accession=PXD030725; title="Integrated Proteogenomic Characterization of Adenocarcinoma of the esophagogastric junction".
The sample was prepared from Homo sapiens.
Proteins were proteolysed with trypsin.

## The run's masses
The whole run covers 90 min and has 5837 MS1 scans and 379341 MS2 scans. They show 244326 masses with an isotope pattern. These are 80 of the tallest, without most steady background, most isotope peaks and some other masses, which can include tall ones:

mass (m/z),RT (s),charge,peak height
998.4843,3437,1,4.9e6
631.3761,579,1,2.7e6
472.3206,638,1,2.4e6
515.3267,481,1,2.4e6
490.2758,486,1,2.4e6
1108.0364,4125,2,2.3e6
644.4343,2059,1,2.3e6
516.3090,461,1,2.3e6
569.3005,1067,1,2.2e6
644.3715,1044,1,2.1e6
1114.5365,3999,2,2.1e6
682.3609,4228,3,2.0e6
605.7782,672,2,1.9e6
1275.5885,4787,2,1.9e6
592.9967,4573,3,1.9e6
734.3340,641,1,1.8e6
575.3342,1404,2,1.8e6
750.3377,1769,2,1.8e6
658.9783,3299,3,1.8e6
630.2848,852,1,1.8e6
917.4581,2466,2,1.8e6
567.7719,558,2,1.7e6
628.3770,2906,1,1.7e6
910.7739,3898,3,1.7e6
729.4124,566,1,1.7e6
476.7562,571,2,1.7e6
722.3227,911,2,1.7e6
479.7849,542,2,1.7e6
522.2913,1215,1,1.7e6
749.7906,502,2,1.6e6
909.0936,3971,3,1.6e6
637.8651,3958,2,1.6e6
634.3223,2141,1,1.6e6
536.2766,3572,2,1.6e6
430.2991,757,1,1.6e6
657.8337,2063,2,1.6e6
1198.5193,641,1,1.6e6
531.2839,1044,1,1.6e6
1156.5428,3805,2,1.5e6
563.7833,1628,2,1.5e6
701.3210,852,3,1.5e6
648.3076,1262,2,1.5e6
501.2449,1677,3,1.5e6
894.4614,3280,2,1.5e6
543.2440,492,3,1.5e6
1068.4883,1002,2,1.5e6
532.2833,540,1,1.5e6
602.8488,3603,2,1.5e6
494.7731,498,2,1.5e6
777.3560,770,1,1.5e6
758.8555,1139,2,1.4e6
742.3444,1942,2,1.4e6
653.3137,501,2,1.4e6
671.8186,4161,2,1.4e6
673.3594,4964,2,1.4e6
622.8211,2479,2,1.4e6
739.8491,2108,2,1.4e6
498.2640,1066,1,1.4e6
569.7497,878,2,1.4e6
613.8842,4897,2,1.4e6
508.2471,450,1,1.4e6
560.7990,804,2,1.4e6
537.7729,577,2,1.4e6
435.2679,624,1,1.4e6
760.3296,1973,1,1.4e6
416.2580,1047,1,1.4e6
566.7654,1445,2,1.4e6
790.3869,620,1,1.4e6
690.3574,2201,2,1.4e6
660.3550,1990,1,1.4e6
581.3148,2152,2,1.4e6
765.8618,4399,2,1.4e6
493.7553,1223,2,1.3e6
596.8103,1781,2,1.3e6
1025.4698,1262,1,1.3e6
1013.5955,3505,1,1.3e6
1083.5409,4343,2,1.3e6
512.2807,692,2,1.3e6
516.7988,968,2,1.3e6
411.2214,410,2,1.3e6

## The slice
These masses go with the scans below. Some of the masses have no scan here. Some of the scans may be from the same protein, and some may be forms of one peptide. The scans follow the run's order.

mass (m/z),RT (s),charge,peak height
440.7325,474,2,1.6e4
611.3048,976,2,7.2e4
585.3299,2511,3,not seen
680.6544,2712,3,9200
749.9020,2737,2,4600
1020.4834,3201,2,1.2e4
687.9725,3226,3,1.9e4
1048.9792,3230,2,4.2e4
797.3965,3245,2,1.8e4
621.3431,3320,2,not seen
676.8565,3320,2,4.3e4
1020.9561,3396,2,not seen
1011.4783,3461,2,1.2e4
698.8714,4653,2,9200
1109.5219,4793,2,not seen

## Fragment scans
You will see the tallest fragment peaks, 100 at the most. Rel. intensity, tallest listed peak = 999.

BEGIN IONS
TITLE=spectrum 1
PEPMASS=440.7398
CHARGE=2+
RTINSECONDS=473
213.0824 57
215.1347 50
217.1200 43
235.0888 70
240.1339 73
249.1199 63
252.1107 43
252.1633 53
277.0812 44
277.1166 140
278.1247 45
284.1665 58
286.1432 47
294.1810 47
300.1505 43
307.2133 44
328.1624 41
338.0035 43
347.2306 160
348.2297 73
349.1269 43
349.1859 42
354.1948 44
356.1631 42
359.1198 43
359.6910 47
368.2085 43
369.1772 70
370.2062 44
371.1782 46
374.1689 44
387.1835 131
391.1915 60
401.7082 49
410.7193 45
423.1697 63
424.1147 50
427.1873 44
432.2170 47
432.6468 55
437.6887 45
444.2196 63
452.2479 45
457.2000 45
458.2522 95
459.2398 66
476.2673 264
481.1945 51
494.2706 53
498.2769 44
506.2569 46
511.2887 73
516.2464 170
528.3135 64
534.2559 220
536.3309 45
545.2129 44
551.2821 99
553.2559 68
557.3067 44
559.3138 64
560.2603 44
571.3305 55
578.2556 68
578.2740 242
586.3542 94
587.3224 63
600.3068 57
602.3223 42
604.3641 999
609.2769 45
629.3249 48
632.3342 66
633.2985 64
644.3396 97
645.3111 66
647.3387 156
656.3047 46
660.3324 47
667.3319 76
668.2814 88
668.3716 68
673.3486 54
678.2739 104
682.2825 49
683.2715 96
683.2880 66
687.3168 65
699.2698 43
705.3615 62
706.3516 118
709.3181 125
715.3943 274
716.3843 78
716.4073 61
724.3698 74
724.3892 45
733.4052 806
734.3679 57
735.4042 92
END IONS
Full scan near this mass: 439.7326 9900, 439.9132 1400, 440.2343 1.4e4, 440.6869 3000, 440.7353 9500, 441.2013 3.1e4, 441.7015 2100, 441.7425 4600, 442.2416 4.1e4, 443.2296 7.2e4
Candidate sequences:
1. FEKELSK [99%]
Source protein: Olfactomedin-4 (OLFM4, Q6UX06)
Fragment assignments:
| m/z | ion |
|---|---|
| 347.2306 | y3 +LSK |
| 476.2673 | y4 +E |
| 604.3641 | y5 +K |
| 733.4052 | y6 +E |
| 277.1166 | b2 +FE |
| 534.2559 | b4 +KE |
| 647.3387 | b5 +L |
| 734.3679 | b6 +S |
| 217.1200 | y2-17 |
| 458.2522 | y4-18 |
| 459.2398 | y4-17 |
| 586.3542 | y5-18 |
| 715.3943 | y6-18 |
| 716.3843 | y6-17 |
| 516.2464 | b4-18 |
| 629.3249 | b5-18 |
| 249.1199 | a2 |
| 506.2569 | a4 |
| 369.1772 | EKE-18 internal |
| 387.1835 | EKE internal |

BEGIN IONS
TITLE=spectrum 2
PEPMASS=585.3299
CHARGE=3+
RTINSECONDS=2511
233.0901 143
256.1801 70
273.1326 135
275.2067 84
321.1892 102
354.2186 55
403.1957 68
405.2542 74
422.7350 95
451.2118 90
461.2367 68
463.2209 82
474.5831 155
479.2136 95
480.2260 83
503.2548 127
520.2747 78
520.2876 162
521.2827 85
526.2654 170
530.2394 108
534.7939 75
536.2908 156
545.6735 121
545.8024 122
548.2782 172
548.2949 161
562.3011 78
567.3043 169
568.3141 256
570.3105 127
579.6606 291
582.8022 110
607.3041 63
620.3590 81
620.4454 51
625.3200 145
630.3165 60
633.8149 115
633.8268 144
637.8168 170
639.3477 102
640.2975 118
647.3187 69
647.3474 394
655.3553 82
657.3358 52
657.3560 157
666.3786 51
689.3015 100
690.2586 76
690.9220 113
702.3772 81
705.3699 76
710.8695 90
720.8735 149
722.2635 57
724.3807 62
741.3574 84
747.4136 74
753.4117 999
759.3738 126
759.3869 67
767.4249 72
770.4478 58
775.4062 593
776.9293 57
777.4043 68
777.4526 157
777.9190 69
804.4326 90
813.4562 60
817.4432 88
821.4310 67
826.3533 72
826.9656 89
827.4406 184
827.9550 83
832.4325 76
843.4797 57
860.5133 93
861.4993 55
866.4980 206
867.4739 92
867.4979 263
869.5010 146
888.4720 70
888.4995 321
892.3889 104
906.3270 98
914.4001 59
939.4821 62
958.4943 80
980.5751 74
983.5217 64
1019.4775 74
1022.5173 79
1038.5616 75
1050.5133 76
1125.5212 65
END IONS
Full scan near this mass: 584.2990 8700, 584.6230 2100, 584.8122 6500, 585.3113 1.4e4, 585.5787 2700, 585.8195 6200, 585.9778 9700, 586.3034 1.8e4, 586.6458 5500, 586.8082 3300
Candidate sequences:
1. VREYVQLISVYEKK [99%]
Source protein: Olfactomedin-4 (OLFM4, Q6UX06)
Fragment assignments:
| m/z | ion |
|---|---|
| 275.2067 | y2 +KK |
| 567.3043 | y4 +YE |
| 666.3786 | y5 +V |
| 753.4117 | y6 +S |
| 866.4980 | y7 +I |
| 827.9550 | y13^2+ |
| 256.1801 | b2 +VR |
| 548.2782 | b4 +EY |
| 647.3474 | b5 +V |
| 775.4062 | b6 +Q |
| 888.4995 | b7 +L |
| 804.4326 | b13^2+ |
| 545.8024 | y9-17^2+ |
| 630.3165 | b5-17 |
| 536.2908 | b9-17^2+ |
| 520.2876 | a4 |
| 747.4136 | a6 |
| 579.6606 | parent-17^3+ |
| 479.2136 | SVYE internal |
| 520.2747 | VYEK internal |

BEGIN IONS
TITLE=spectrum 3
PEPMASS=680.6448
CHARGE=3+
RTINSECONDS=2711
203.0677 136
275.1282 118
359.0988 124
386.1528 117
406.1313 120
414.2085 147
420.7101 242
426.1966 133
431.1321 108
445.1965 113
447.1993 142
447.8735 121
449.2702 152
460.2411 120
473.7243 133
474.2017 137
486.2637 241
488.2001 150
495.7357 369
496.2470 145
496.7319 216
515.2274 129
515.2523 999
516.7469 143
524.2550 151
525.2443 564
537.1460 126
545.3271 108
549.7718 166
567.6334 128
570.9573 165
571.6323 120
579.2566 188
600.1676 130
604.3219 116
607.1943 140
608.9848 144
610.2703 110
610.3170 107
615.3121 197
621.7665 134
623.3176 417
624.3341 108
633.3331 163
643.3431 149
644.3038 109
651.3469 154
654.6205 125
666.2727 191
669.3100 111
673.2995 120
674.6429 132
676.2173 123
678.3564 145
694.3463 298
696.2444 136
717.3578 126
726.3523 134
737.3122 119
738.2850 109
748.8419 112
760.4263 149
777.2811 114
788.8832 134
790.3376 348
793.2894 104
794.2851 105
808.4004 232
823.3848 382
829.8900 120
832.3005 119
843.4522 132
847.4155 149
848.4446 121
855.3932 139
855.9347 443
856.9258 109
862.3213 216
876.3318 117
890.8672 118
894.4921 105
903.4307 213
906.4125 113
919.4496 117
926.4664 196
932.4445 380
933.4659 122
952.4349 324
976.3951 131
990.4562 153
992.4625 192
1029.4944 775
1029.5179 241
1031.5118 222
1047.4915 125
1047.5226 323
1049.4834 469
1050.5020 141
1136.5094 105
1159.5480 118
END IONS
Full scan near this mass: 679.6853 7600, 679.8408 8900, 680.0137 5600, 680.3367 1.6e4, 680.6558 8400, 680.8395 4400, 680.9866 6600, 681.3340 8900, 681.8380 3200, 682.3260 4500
Candidate sequences:
1. GTC[Carbamidomethyl]QC[Carbamidomethyl]SVSLPDTTFPVDR [90%]
Source protein: Olfactomedin-4 (OLFM4, Q6UX06)
Fragment assignments:
| m/z | ion |
|---|---|
| 486.2637 | y4 |
| 633.3331 | y5 +F |
| 1047.5226 | y9 |
| 524.2550 | y9^2+ |
| 717.3578 | y13^2+ |
| 607.1943 | b5 |
| 793.2894 | b7 +SV |
| 932.4445 | y8-18 |
| 1029.4944 | y9-18 |
| 515.2523 | y9-18^2+ |
| 615.3121 | y11-18^2+ |
| 676.2173 | b6-18 |
| 862.3213 | b8-18 |
| 976.3951 | b9-17 |
| 674.6429 | parent-18^3+ |

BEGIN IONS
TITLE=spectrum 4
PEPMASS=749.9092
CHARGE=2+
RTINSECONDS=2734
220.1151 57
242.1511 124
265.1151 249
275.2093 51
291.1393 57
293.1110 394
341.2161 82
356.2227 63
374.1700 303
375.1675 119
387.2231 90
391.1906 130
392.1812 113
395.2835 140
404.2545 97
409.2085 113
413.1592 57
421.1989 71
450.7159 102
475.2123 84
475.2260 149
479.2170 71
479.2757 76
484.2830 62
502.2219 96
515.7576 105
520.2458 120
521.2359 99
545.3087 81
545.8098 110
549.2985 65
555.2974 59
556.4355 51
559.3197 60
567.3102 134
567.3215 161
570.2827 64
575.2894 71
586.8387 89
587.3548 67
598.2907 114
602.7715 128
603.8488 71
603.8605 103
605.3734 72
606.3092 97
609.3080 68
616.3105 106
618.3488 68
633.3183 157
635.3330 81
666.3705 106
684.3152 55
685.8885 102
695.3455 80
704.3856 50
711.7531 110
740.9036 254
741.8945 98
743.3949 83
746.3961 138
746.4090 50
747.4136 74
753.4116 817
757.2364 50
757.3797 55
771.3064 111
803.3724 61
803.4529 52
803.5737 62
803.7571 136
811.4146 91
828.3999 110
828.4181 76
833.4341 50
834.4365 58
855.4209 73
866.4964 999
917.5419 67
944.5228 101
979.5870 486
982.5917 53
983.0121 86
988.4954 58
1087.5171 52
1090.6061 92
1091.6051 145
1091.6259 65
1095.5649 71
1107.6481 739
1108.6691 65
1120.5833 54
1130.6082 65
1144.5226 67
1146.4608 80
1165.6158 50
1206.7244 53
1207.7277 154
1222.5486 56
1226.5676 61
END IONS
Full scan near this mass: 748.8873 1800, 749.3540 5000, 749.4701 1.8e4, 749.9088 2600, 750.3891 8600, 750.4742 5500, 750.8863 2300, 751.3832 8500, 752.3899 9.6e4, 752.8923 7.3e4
Against scan 2, this peptide measures about 255.16 Da lighter. The peaks in common include that scan's y2, y4, y5, y6 and y7. Moved by the same mass: that scan's b4 to 293.1110 (b2 here), b5 to 392.1812 (b3 here), b6 to 520.2458 (b4 here).
Candidate sequences:
1. EYVQLISVYEKK [99%]
Source protein: Olfactomedin-4 (OLFM4, Q6UX06)
Fragment assignments:
| m/z | ion |
|---|---|
| 275.2093 | y2 +KK |
| 404.2545 | y3 +E |
| 567.3102 | y4 +Y |
| 666.3705 | y5 +V |
| 753.4116 | y6 +S |
| 866.4964 | y7 +I |
| 979.5870 | y8 +L |
| 1107.6481 | y9 +Q |
| 1206.7244 | y10 +V |
| 603.8605 | y10^2+ |
| 293.1110 | b2 +EY |
| 392.1812 | b3 +V |
| 520.2458 | b4 +Q |
| 633.3183 | b5 +L |
| 746.4090 | b6 +I |
| 833.4341 | b7 +S |
| 1095.5649 | b9 +VY |
| 387.2231 | y3-17 |
| 549.2985 | y4-18 |
| 1090.6061 | y9-17 |
| 545.3087 | y9-18^2+ |
| 545.8098 | y9-17^2+ |
| 374.1700 | b3-18 |
| 502.2219 | b4-18 |
| 265.1151 | a2 |
| 740.9036 | parent-18^2+ |
| 242.1511 | QL internal |
| 341.2161 | VQL internal |
| 479.2170 | SVYE internal |

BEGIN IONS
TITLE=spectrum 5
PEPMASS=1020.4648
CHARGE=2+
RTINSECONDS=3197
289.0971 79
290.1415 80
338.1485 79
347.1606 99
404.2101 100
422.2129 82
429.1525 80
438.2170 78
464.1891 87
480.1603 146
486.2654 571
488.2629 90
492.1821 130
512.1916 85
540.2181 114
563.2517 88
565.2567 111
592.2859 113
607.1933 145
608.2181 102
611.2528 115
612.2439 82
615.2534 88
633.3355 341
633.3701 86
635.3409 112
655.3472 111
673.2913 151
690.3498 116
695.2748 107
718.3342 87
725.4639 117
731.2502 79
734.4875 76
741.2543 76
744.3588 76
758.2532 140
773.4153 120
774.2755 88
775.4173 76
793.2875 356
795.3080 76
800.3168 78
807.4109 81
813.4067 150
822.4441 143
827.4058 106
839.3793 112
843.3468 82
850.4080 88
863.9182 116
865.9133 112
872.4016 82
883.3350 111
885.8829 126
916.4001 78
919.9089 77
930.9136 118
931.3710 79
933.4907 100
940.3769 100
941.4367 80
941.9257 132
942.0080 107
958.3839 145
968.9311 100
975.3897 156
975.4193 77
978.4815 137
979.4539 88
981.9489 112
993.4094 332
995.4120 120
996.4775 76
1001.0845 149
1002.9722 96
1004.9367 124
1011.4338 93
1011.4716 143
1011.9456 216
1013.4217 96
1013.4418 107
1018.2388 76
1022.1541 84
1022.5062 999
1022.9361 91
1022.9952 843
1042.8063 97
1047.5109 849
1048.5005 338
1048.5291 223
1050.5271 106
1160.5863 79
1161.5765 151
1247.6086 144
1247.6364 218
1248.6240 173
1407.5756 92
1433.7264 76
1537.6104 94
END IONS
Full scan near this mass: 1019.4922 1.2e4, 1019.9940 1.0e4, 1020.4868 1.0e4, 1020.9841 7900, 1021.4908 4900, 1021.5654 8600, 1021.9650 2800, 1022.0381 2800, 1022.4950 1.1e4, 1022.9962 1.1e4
Same neutral mass as scan 3, in a different charge state, but 8 min later. Shared peaks include that scan's b5, b7, y4, y5 and y9.
Candidate sequences:
1. GTC[Carbamidomethyl]QC[Carbamidomethyl]SVSLPDTTFPVDR [90%]
Source protein: Olfactomedin-4 (OLFM4, Q6UX06)
Fragment assignments:
| m/z | ion |
|---|---|
| 290.1415 | y2 +DR |
| 486.2654 | y4 +PV |
| 633.3355 | y5 +F |
| 1047.5109 | y9 |
| 1160.5863 | y10 +L |
| 1247.6364 | y11 +S |
| 1433.7264 | y13 +SV |
| 941.4367 | y16^2+ +C[Carbamidomethyl]QC[Carbamidomethyl] |
| 607.1933 | b5 |
| 793.2875 | b7 +SV |
| 993.4094 | b9 +SL |
| 1407.5756 | b13 |
| 429.1525 | b4-18 |
| 975.3897 | b9-18 |
| 1537.6104 | b14-17 |
| 1011.4716 | parent-18^2+ |
| 1011.9456 | parent-17^2+ |

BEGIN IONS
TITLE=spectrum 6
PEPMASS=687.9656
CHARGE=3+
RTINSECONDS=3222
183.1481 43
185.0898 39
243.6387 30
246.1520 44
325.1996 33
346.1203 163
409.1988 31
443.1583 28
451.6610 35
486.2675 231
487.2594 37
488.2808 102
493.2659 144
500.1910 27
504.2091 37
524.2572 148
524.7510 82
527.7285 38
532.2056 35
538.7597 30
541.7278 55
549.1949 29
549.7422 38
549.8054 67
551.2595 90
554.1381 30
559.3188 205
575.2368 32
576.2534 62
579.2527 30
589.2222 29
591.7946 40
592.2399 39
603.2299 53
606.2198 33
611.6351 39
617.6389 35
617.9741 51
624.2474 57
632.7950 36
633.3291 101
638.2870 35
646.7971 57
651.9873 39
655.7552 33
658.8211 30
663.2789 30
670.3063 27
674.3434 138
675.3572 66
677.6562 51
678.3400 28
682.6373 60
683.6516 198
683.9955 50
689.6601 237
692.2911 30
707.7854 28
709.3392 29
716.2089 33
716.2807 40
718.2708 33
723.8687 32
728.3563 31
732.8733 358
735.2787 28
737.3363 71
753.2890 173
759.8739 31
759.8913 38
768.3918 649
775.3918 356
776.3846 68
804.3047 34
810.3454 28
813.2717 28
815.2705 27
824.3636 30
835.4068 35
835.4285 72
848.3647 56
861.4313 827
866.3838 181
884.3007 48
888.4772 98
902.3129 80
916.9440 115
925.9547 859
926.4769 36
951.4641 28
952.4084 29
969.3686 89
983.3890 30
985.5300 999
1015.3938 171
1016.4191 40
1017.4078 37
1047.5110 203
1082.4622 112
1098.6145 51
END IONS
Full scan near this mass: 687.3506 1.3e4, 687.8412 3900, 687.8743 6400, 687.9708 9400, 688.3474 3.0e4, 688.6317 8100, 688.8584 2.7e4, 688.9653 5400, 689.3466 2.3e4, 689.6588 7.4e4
Candidate sequences: unknown

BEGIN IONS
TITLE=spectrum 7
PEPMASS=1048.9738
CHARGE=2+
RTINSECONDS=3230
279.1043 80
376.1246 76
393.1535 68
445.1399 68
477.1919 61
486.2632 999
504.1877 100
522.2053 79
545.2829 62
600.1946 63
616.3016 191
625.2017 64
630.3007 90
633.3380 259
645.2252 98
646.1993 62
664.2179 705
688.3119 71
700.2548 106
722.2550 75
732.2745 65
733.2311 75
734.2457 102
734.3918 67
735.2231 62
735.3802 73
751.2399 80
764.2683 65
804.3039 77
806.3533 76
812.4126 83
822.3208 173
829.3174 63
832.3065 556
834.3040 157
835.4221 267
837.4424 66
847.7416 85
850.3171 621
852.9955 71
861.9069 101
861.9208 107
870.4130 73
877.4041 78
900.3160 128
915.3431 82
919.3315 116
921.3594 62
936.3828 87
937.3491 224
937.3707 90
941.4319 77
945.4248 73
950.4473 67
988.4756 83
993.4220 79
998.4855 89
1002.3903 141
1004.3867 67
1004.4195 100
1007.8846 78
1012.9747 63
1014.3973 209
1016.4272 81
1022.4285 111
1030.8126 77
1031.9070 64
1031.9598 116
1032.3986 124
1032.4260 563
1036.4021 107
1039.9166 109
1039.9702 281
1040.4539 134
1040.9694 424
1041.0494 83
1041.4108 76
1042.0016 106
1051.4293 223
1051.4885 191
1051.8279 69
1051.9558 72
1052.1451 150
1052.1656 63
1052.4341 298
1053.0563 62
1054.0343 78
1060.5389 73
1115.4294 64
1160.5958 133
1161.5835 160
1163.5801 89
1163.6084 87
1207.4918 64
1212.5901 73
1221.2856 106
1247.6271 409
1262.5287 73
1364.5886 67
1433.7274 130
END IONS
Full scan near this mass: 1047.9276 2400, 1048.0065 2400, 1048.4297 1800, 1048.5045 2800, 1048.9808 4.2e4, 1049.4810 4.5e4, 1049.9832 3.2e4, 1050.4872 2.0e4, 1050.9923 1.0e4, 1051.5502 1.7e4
Against scan 5, the neutral mass is about 57.02 Da heavier. Shared peaks include scan 5's y4, y5, y10, y11, y13 and y16^2+. Shifted by that mass: scan 5's b5 to 664.2179, b7 to 850.3171.
Candidate sequences:
1. [Carbamidomethyl]-GTC[Carbamidomethyl]QC[Carbamidomethyl]SVSLPDTTFPVDR [75%]
Source protein: Olfactomedin-4 (OLFM4, Q6UX06), if the peptide is right
Fragment assignments:
| m/z | ion |
|---|---|
| 486.2632 | y4 |
| 633.3380 | y5 +F |
| 734.3918 | y6 +T |
| 835.4221 | y7 +T |
| 950.4473 | y8 +D |
| 1160.5958 | y10 +LP |
| 1247.6271 | y11 +S |
| 1433.7274 | y13 +SV |
| 941.4319 | y16^2+ +C[Carbamidomethyl]QC[Carbamidomethyl] |
| 376.1246 | b3 +[Carbamidomethyl]-GTC[Carbamidomethyl] |
| 504.1877 | b4 +Q |
| 664.2179 | b5 +C[Carbamidomethyl] |
| 751.2399 | b6 +S |
| 850.3171 | b7 +V |
| 937.3491 | b8 +S |
| 1262.5287 | b11 +LPD |
| 616.3016 | y5-17 |
| 646.1993 | b5-18 |
| 733.2311 | b6-18 |
| 832.3065 | b7-18 |
| 919.3315 | b8-18 |
| 1032.4260 | b9-18 |
| 822.3208 | a7 |
| 1039.9702 | parent-18^2+ |
| 1040.4539 | parent-17^2+ |

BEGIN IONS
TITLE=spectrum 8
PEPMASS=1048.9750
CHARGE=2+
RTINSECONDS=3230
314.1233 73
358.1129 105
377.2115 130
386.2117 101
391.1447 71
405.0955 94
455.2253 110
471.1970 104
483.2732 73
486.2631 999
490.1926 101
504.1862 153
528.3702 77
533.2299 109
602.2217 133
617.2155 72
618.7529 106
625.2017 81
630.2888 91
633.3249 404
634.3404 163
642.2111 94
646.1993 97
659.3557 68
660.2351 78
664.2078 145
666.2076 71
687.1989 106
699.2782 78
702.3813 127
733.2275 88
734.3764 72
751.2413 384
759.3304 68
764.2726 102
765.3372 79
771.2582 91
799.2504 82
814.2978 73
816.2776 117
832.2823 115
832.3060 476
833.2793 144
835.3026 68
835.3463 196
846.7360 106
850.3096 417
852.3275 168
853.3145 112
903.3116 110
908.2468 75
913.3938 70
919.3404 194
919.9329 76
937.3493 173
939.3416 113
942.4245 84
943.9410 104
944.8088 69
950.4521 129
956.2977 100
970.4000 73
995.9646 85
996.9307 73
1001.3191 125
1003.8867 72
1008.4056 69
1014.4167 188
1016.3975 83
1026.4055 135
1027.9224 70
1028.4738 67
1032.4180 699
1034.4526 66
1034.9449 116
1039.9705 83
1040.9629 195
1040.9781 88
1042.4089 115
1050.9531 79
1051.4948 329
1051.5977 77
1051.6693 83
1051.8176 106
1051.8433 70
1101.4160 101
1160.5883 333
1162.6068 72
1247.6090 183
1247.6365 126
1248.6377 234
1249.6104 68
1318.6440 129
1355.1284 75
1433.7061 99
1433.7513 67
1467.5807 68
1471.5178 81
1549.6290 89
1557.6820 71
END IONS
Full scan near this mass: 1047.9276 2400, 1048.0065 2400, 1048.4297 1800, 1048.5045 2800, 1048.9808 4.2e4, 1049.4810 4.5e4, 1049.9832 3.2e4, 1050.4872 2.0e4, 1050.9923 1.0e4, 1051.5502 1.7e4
Against scan 5, the neutral mass is about 57.02 Da heavier. Shared peaks include that scan's y4, y5, y10, y11 and y13. Shifted by that mass: scan 5's b5 to 664.2078, b7 to 850.3096.
Candidate sequences:
1. [Carbamidomethyl]-GTC[Carbamidomethyl]QC[Carbamidomethyl]SVSLPDTTFPVDR [75%]
Source protein: Olfactomedin-4 (OLFM4, Q6UX06), if the peptide is right
Fragment assignments:
| m/z | ion |
|---|---|
| 486.2631 | y4 |
| 633.3249 | y5 +F |
| 734.3764 | y6 +T |
| 950.4521 | y8 +DT |
| 1160.5883 | y10 +LP |
| 1247.6365 | y11 +S |
| 1433.7061 | y13 +SV |
| 504.1862 | b4 |
| 664.2078 | b5 +C[Carbamidomethyl] |
| 751.2413 | b6 +S |
| 850.3096 | b7 +V |
| 937.3493 | b8 +S |
| 358.1129 | b3-18 |
| 646.1993 | b5-18 |
| 733.2275 | b6-18 |
| 832.3060 | b7-18 |
| 833.2793 | b7-17 |
| 919.3404 | b8-18 |
| 1032.4180 | b9-18 |
| 1039.9705 | parent-18^2+ |

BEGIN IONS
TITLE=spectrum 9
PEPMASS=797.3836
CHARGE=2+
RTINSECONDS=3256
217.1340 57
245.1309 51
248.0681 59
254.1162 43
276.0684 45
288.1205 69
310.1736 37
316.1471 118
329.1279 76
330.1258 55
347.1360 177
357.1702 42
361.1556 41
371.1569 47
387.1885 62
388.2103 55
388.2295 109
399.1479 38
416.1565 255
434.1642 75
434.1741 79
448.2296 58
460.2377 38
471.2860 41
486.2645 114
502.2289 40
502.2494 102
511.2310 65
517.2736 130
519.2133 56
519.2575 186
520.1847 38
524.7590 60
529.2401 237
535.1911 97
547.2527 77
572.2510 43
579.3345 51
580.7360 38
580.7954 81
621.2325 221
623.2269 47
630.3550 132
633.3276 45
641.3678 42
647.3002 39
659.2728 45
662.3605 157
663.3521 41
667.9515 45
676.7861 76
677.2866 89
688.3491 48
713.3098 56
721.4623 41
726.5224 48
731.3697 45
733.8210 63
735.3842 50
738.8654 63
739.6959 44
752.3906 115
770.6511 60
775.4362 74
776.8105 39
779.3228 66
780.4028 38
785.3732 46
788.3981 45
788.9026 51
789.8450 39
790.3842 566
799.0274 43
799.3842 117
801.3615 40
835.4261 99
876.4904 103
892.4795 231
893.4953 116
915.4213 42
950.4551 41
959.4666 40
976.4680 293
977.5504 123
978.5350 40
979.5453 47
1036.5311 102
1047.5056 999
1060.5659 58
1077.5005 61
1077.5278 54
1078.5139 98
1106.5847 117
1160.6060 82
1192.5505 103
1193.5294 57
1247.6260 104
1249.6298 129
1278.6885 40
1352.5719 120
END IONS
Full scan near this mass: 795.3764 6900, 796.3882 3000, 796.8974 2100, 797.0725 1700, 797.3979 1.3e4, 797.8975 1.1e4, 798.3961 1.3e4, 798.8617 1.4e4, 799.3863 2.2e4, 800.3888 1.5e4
Relative to scan 3, the neutral mass is about 446.16 Da lighter. Recurring here: scan 3's y4, y5 and y9. Shifted by that mass: that scan's b7 to 347.1360 (b3 here).
Candidate sequences:
1. C[Carbamidomethyl]SVSLPDTTFPVDR [99%]
Source protein: Olfactomedin-4 (OLFM4, Q6UX06)
Fragment assignments:
| m/z | ion |
|---|---|
| 486.2645 | y4 |
| 633.3276 | y5 +F |
| 835.4261 | y7 +TT |
| 950.4551 | y8 +D |
| 1047.5056 | y9 +P |
| 1160.6060 | y10 +L |
| 580.7954 | y10^2+ |
| 1247.6260 | y11 +S |
| 248.0681 | b2 +C[Carbamidomethyl]S |
| 347.1360 | b3 +V |
| 434.1741 | b4 +S |
| 547.2527 | b5 +L |
| 329.1279 | b3-18 |
| 416.1565 | b4-18 |
| 529.2401 | b5-18 |
| 519.2575 | a5 |

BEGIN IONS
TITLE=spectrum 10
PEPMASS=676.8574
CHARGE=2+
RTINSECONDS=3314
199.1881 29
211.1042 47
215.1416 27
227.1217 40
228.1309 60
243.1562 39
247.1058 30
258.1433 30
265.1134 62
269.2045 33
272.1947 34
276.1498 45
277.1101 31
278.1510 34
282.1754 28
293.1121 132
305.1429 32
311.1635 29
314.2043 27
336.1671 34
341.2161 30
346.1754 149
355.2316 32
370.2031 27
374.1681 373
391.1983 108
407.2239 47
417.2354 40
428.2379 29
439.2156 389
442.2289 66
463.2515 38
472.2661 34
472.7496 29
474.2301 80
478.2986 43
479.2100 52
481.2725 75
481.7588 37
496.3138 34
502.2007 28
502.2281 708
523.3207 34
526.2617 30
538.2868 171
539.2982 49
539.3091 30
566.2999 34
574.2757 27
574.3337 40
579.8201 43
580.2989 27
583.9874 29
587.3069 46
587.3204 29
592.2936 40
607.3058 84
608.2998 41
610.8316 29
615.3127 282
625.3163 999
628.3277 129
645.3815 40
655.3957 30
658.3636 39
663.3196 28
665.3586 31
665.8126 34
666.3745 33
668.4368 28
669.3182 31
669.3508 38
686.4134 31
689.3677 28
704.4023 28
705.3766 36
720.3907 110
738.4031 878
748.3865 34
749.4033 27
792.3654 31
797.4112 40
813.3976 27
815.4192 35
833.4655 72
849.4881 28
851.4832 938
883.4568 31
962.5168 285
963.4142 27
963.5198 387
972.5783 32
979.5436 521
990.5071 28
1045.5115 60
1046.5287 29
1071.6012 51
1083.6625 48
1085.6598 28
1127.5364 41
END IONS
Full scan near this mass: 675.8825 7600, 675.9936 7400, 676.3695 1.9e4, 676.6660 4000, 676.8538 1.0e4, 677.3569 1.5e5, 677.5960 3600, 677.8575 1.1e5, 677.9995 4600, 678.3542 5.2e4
Candidate sequences:
1. [Glu->pyro-Glu]-EYVQLISVYEK [75%]
Source protein: Olfactomedin-4 (OLFM4, Q6UX06), if the peptide is right
Fragment assignments:
| m/z | ion |
|---|---|
| 439.2156 | y3 +YEK |
| 538.2868 | y4 +V |
| 625.3163 | y5 +S |
| 738.4031 | y6 +I |
| 851.4832 | y7 +L |
| 979.5436 | y8 +Q |
| 374.1681 | b3 +[Glu->pyro-Glu]-EYV |
| 502.2281 | b4 +Q |
| 615.3127 | b5 +L |
| 815.4192 | b7 +IS |
| 258.1433 | y2-18 |
| 607.3058 | y5-18 |
| 608.2998 | y5-17 |
| 720.3907 | y6-18 |
| 833.4655 | y7-18 |
| 417.2354 | y7-18^2+ |
| 962.5168 | y8-17 |
| 481.2725 | y8-18^2+ |
| 481.7588 | y8-17^2+ |
| 797.4112 | b7-18 |
| 247.1058 | a2 |
| 346.1754 | a3 |
| 474.2301 | a4 |
| 587.3204 | a5 |
| 293.1121 | YE internal |
| 314.2043 | LIS internal |
| 341.2161 | VQL internal |
| 355.2316 | QLI internal |
| 391.1983 | YVQ internal |
| 463.2515 | ISVY internal |
| 479.2100 | SVYE internal |

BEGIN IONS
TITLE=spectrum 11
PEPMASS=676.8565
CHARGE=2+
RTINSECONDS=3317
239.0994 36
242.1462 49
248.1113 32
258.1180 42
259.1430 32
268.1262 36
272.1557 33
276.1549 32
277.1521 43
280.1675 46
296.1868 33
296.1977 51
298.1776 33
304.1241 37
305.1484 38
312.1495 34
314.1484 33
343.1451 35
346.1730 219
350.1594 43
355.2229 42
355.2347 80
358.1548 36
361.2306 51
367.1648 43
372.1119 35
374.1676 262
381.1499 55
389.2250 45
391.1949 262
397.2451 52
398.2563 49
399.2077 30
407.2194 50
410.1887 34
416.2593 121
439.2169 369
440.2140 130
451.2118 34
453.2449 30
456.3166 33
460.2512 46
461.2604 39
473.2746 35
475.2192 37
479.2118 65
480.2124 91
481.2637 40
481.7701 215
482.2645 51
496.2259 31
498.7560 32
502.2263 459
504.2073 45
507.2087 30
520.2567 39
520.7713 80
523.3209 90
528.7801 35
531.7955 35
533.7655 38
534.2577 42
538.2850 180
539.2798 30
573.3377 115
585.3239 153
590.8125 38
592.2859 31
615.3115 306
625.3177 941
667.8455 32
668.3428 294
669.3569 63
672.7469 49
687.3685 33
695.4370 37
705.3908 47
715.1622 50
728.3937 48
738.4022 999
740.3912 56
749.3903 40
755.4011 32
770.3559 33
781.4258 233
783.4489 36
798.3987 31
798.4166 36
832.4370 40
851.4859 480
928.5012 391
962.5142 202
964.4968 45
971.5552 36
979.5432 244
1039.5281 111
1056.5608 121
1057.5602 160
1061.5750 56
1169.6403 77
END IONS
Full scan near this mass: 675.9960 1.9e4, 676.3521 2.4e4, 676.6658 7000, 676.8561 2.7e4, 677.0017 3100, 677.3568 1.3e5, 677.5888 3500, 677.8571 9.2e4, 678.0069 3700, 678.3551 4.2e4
Candidate sequences:
1. [Glu->pyro-Glu]-EYVQLISVYEK [75%]
Source protein: Olfactomedin-4 (OLFM4, Q6UX06), if the peptide is right
Fragment assignments:
| m/z | ion |
|---|---|
| 276.1549 | y2 +EK |
| 439.2169 | y3 +Y |
| 538.2850 | y4 +V |
| 625.3177 | y5 +S |
| 738.4022 | y6 +I |
| 851.4859 | y7 +L |
| 979.5432 | y8 +Q |
| 374.1676 | b3 +[Glu->pyro-Glu]-EYV |
| 502.2263 | b4 +Q |
| 615.3115 | b5 +L |
| 728.3937 | b6 +I |
| 962.5142 | y8-17 |
| 481.2637 | y8-18^2+ |
| 1061.5750 | y9-17 |
| 798.3987 | b7-17 |
| 346.1730 | a3 |
| 667.8455 | parent-18^2+ |
| 668.3428 | parent-17^2+ |
| 355.2347 | QLI internal |
| 391.1949 | YVQ internal |
| 479.2118 | SVYE internal |

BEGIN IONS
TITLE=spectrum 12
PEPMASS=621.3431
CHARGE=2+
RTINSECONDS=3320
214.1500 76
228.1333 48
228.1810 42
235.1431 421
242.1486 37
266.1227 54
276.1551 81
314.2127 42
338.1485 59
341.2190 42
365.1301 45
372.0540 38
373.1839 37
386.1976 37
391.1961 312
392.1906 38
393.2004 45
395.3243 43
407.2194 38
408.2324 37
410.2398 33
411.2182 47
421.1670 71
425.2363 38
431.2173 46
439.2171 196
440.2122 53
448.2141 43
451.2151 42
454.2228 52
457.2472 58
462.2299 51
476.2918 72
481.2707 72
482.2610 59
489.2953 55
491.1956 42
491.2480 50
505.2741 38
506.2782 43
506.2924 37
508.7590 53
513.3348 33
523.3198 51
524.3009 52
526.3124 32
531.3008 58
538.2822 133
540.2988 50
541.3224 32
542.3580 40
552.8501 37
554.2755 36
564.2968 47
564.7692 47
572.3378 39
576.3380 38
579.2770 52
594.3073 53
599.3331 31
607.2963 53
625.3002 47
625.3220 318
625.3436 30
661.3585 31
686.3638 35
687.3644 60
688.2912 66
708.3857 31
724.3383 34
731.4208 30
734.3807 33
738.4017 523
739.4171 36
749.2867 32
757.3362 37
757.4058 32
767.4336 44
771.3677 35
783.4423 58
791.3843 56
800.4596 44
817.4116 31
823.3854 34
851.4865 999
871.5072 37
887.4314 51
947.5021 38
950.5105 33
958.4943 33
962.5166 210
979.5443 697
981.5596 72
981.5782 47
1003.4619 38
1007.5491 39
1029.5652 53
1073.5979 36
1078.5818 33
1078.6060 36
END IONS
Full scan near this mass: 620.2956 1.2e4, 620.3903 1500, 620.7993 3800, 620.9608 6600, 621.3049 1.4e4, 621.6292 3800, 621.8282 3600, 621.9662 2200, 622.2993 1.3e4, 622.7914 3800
Candidate sequences:
1. YVQLISVYEK [99%]
Source protein: Olfactomedin-4 (OLFM4, Q6UX06)
Fragment assignments:
| m/z | ion |
|---|---|
| 276.1551 | y2 +EK |
| 439.2171 | y3 +Y |
| 538.2822 | y4 +V |
| 625.3220 | y5 +S |
| 738.4017 | y6 +I |
| 851.4865 | y7 +L |
| 979.5443 | y8 +Q |
| 1078.6060 | y9 +V |
| 391.1961 | b3 +YVQ |
| 962.5166 | y8-17 |
| 481.2707 | y8-18^2+ |
| 531.3008 | y9-17^2+ |
| 373.1839 | b3-18 |
| 687.3644 | b6-17 |
| 235.1431 | a2 |
| 228.1333 | VQ internal |
| 242.1486 | QL internal |
| 341.2190 | VQL internal |

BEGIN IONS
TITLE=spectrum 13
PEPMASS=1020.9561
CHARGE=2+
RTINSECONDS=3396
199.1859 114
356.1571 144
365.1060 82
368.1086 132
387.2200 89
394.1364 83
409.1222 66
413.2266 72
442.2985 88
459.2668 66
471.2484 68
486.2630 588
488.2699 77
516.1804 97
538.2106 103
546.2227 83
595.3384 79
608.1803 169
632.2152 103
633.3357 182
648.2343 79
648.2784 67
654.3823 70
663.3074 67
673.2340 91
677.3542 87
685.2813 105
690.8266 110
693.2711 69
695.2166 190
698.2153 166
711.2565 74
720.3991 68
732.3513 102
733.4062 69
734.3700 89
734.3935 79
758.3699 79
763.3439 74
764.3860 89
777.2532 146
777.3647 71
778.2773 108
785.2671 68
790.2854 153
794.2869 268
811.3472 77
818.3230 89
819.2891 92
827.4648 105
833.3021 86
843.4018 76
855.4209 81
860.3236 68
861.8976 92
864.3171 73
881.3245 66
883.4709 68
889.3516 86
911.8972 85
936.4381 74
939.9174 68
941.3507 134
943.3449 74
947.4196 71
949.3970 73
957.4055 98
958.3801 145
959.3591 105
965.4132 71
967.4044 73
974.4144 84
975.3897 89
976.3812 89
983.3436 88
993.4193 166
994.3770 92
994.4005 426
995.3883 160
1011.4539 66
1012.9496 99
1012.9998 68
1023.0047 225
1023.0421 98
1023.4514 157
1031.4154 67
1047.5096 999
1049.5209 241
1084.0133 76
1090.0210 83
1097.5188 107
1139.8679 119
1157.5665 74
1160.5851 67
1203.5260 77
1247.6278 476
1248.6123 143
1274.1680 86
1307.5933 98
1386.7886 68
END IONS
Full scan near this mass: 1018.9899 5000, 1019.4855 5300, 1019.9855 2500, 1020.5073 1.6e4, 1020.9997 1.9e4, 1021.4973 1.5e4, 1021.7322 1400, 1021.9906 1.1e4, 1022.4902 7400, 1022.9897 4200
Compared with scan 5, the neutral mass is about 0.98 Da heavier. Shared peaks include that scan's y4, y5, y9, y10 and y11. Shifted by that mass: that scan's b5 to 608.1803, b7 to 794.2869, b9 to 994.4005.
Candidate sequences:
1. GTC[Carbamidomethyl]Q[Deamidated]C[Carbamidomethyl]SVSLPDTTFPVDR [95%]
Source protein: Olfactomedin-4 (OLFM4, Q6UX06)
Fragment assignments:
| m/z | ion |
|---|---|
| 486.2630 | y4 |
| 633.3357 | y5 +F |
| 734.3935 | y6 +T |
| 1047.5096 | y9 +PDT |
| 1160.5851 | y10 +L |
| 1247.6278 | y11 +S |
| 861.8976 | y15^2+ |
| 608.1803 | b5 |
| 695.2166 | b6 +S |
| 794.2869 | b7 +V |
| 881.3245 | b8 +S |
| 994.4005 | b9 +L |
| 777.2532 | b7-17 |
| 976.3812 | b9-18 |

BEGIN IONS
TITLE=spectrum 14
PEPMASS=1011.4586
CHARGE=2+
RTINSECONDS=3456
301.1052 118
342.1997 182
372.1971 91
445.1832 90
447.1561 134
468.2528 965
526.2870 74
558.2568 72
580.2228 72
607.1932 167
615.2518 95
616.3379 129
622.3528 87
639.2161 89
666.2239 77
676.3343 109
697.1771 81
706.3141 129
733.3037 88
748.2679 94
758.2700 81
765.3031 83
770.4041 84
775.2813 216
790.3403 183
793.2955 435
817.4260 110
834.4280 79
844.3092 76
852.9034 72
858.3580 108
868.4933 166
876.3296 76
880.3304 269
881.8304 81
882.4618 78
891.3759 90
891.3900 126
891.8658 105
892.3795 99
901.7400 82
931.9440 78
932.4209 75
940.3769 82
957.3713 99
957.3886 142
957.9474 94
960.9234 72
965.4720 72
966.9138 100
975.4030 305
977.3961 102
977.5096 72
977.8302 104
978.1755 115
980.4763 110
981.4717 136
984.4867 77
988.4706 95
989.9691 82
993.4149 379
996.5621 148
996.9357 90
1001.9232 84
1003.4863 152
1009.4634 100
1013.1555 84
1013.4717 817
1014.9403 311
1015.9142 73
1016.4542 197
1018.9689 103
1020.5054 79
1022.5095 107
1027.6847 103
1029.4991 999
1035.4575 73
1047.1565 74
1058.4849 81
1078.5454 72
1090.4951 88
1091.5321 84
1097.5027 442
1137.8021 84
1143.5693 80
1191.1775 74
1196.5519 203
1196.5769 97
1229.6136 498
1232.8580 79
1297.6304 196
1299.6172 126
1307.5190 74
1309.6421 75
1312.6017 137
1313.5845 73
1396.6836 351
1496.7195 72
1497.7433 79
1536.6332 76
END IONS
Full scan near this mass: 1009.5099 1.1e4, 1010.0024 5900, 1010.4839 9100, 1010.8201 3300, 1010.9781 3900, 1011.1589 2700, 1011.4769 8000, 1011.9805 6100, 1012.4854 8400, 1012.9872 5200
Candidate sequences:
1. GTC[Carbamidomethyl]QC[Carbamidomethyl]SVSLPDTTFPVD[Dehydrated]R [35%]
Source protein: Olfactomedin-4 (OLFM4, Q6UX06), if the peptide is right
Fragment assignments:
| m/z | ion |
|---|---|
| 468.2528 | y4 |
| 817.4260 | y7 +TTF |
| 1029.4991 | y9 +PD |
| 1229.6136 | y11 +SL |
| 932.4209 | y16^2+ |
| 607.1932 | b5 |
| 793.2955 | b7 +SV |
| 880.3304 | b8 +S |
| 993.4149 | b9 +L |
| 775.2813 | b7-18 |
| 975.4030 | b9-18 |
| 1536.6332 | b14-18 |
| 765.3031 | a7 |

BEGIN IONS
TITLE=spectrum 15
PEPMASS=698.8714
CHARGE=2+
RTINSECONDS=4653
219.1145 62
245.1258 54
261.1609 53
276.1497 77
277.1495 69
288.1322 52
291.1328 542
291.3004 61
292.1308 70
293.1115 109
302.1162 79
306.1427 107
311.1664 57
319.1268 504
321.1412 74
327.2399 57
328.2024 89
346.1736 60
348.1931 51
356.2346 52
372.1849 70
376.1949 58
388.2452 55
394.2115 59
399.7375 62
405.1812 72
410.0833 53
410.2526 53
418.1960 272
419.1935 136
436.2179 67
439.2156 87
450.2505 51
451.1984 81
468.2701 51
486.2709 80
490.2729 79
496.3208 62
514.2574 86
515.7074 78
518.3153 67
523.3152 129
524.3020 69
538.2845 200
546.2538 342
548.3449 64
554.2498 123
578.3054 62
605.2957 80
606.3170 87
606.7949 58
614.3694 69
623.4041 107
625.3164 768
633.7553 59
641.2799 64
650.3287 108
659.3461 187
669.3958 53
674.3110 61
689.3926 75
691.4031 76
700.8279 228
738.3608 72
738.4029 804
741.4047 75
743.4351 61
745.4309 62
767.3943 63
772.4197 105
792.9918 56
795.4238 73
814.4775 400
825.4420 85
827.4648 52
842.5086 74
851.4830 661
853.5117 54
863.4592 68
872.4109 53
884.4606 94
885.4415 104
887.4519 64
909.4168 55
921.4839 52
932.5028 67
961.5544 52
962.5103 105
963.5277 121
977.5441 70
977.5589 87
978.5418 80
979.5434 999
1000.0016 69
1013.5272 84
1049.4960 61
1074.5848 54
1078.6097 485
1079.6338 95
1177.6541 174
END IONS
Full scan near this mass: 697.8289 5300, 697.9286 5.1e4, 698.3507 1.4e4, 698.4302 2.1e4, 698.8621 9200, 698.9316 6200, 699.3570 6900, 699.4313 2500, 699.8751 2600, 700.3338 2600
Relative to scan 12, this peptide measures about 155.06 Da heavier. Shared peaks include that scan's y3, y4, y5, y6, y7, y8 and y9. Shifted by that mass: that scan's b3 to 546.2538 (b4 here).
Candidate sequences:
1. [Delta:H(2)C(2)]-EYVQLISVYEK [90%]
Source protein: Olfactomedin-4 (OLFM4, Q6UX06)
Fragment assignments:
| m/z | ion |
|---|---|
| 439.2156 | y3 +YEK |
| 538.2845 | y4 +V |
| 625.3164 | y5 +S |
| 738.4029 | y6 +I |
| 851.4830 | y7 +L |
| 979.5434 | y8 +Q |
| 490.2729 | y8^2+ |
| 1078.6097 | y9 +V |
| 319.1268 | b2 +[Delta:H(2)C(2)]-EY |
| 418.1960 | b3 +V |
| 546.2538 | b4 +Q |
| 772.4197 | b6 +LI |
| 962.5103 | y8-17 |
| 291.1328 | a2 |
| 293.1115 | YE internal |

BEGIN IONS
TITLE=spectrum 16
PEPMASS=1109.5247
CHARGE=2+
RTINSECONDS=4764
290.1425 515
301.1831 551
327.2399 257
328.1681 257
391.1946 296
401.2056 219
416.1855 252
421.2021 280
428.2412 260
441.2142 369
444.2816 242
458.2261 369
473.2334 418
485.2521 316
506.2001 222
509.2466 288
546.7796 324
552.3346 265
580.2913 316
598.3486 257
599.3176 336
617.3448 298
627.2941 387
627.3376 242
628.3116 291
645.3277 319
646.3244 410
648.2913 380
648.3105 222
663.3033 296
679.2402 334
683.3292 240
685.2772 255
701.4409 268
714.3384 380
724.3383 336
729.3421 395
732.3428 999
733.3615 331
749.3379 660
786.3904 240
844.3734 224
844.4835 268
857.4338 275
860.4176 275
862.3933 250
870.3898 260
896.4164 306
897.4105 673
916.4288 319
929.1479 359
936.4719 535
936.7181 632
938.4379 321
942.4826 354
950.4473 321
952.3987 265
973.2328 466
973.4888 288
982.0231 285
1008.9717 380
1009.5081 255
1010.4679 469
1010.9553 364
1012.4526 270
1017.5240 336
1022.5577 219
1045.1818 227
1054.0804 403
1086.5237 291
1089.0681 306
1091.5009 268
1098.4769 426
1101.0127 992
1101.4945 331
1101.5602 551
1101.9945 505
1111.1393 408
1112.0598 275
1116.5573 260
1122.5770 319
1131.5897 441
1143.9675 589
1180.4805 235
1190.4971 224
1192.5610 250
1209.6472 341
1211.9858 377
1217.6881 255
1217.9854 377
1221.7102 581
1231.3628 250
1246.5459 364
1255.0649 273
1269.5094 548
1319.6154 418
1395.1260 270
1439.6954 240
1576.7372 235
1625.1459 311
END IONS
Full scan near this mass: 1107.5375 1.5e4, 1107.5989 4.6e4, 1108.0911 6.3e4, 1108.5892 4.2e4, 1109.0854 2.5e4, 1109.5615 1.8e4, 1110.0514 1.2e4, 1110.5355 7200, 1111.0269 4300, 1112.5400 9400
Candidate sequences:
1. SLGSGGSVSQLFSNFTGSVDDR with an M+1 precursor [55%]
2. SLGSGGSVSQLFSN[Deamidated]FTGSVDDR [20%]
Source protein: Olfactomedin-4 (OLFM4, Q6UX06), if the peptide is right
Fragment assignments (top candidate):
| m/z | ion |
|---|---|
| 290.1425 | y2 +DR |
| 648.2913 | y6 |
| 749.3379 | y7 +T |
| 896.4164 | y8 +F |
| 1010.4679 | y9 +N |
| 1008.9717 | y20^2+ |
| 645.3277 | b8 |
| 732.3428 | b9 +S |
| 860.4176 | b10 +Q |
| 973.4888 | b11 +L |
| 441.2142 | b6-18 |
| 714.3384 | b9-18 |

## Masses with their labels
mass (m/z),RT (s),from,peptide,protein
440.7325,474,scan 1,FEKELSK,OLFM4
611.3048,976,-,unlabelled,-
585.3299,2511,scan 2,VREYVQLISVYEKK,OLFM4
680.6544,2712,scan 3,GTC[Carbamidomethyl]QC[Carbamidomethyl]SVSLPDTTFPVDR,OLFM4
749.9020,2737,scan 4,EYVQLISVYEKK,OLFM4
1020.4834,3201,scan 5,GTC[Carbamidomethyl]QC[Carbamidomethyl]SVSLPDTTFPVDR,OLFM4
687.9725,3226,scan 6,unlabelled,-
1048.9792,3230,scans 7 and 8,[Carbamidomethyl]-GTC[Carbamidomethyl]QC[Carbamidomethyl]SVSLPDTTFPVDR (uncertain),"OLFM4, if the peptide is right"
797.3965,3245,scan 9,C[Carbamidomethyl]SVSLPDTTFPVDR,OLFM4
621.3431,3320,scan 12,YVQLISVYEK,OLFM4
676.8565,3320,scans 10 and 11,[Glu->pyro-Glu]-EYVQLISVYEK (uncertain),"OLFM4, if the peptide is right"
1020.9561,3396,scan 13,GTC[Carbamidomethyl]Q[Deamidated]C[Carbamidomethyl]SVSLPDTTFPVDR,OLFM4
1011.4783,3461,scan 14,GTC[Carbamidomethyl]QC[Carbamidomethyl]SVSLPDTTFPVD[Dehydrated]R (only a guess),"OLFM4, if the peptide is right"
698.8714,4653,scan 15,[Delta:H(2)C(2)]-EYVQLISVYEK,OLFM4
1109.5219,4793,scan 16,SLGSGGSVSQLFSNFTGSVDDR with an M+1 precursor (uncertain),"OLFM4, if the peptide is right"

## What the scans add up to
- Scans 1, 2, 3, 4, 5, 9, 12, 13 and 15: 7 peptides of Olfactomedin-4 (OLFM4, Q6UX06). These scans cover residues 81-98 and 113-133 of its 510 residues. Scans 7, 8, 10, 11, 14 and 16 may belong here too.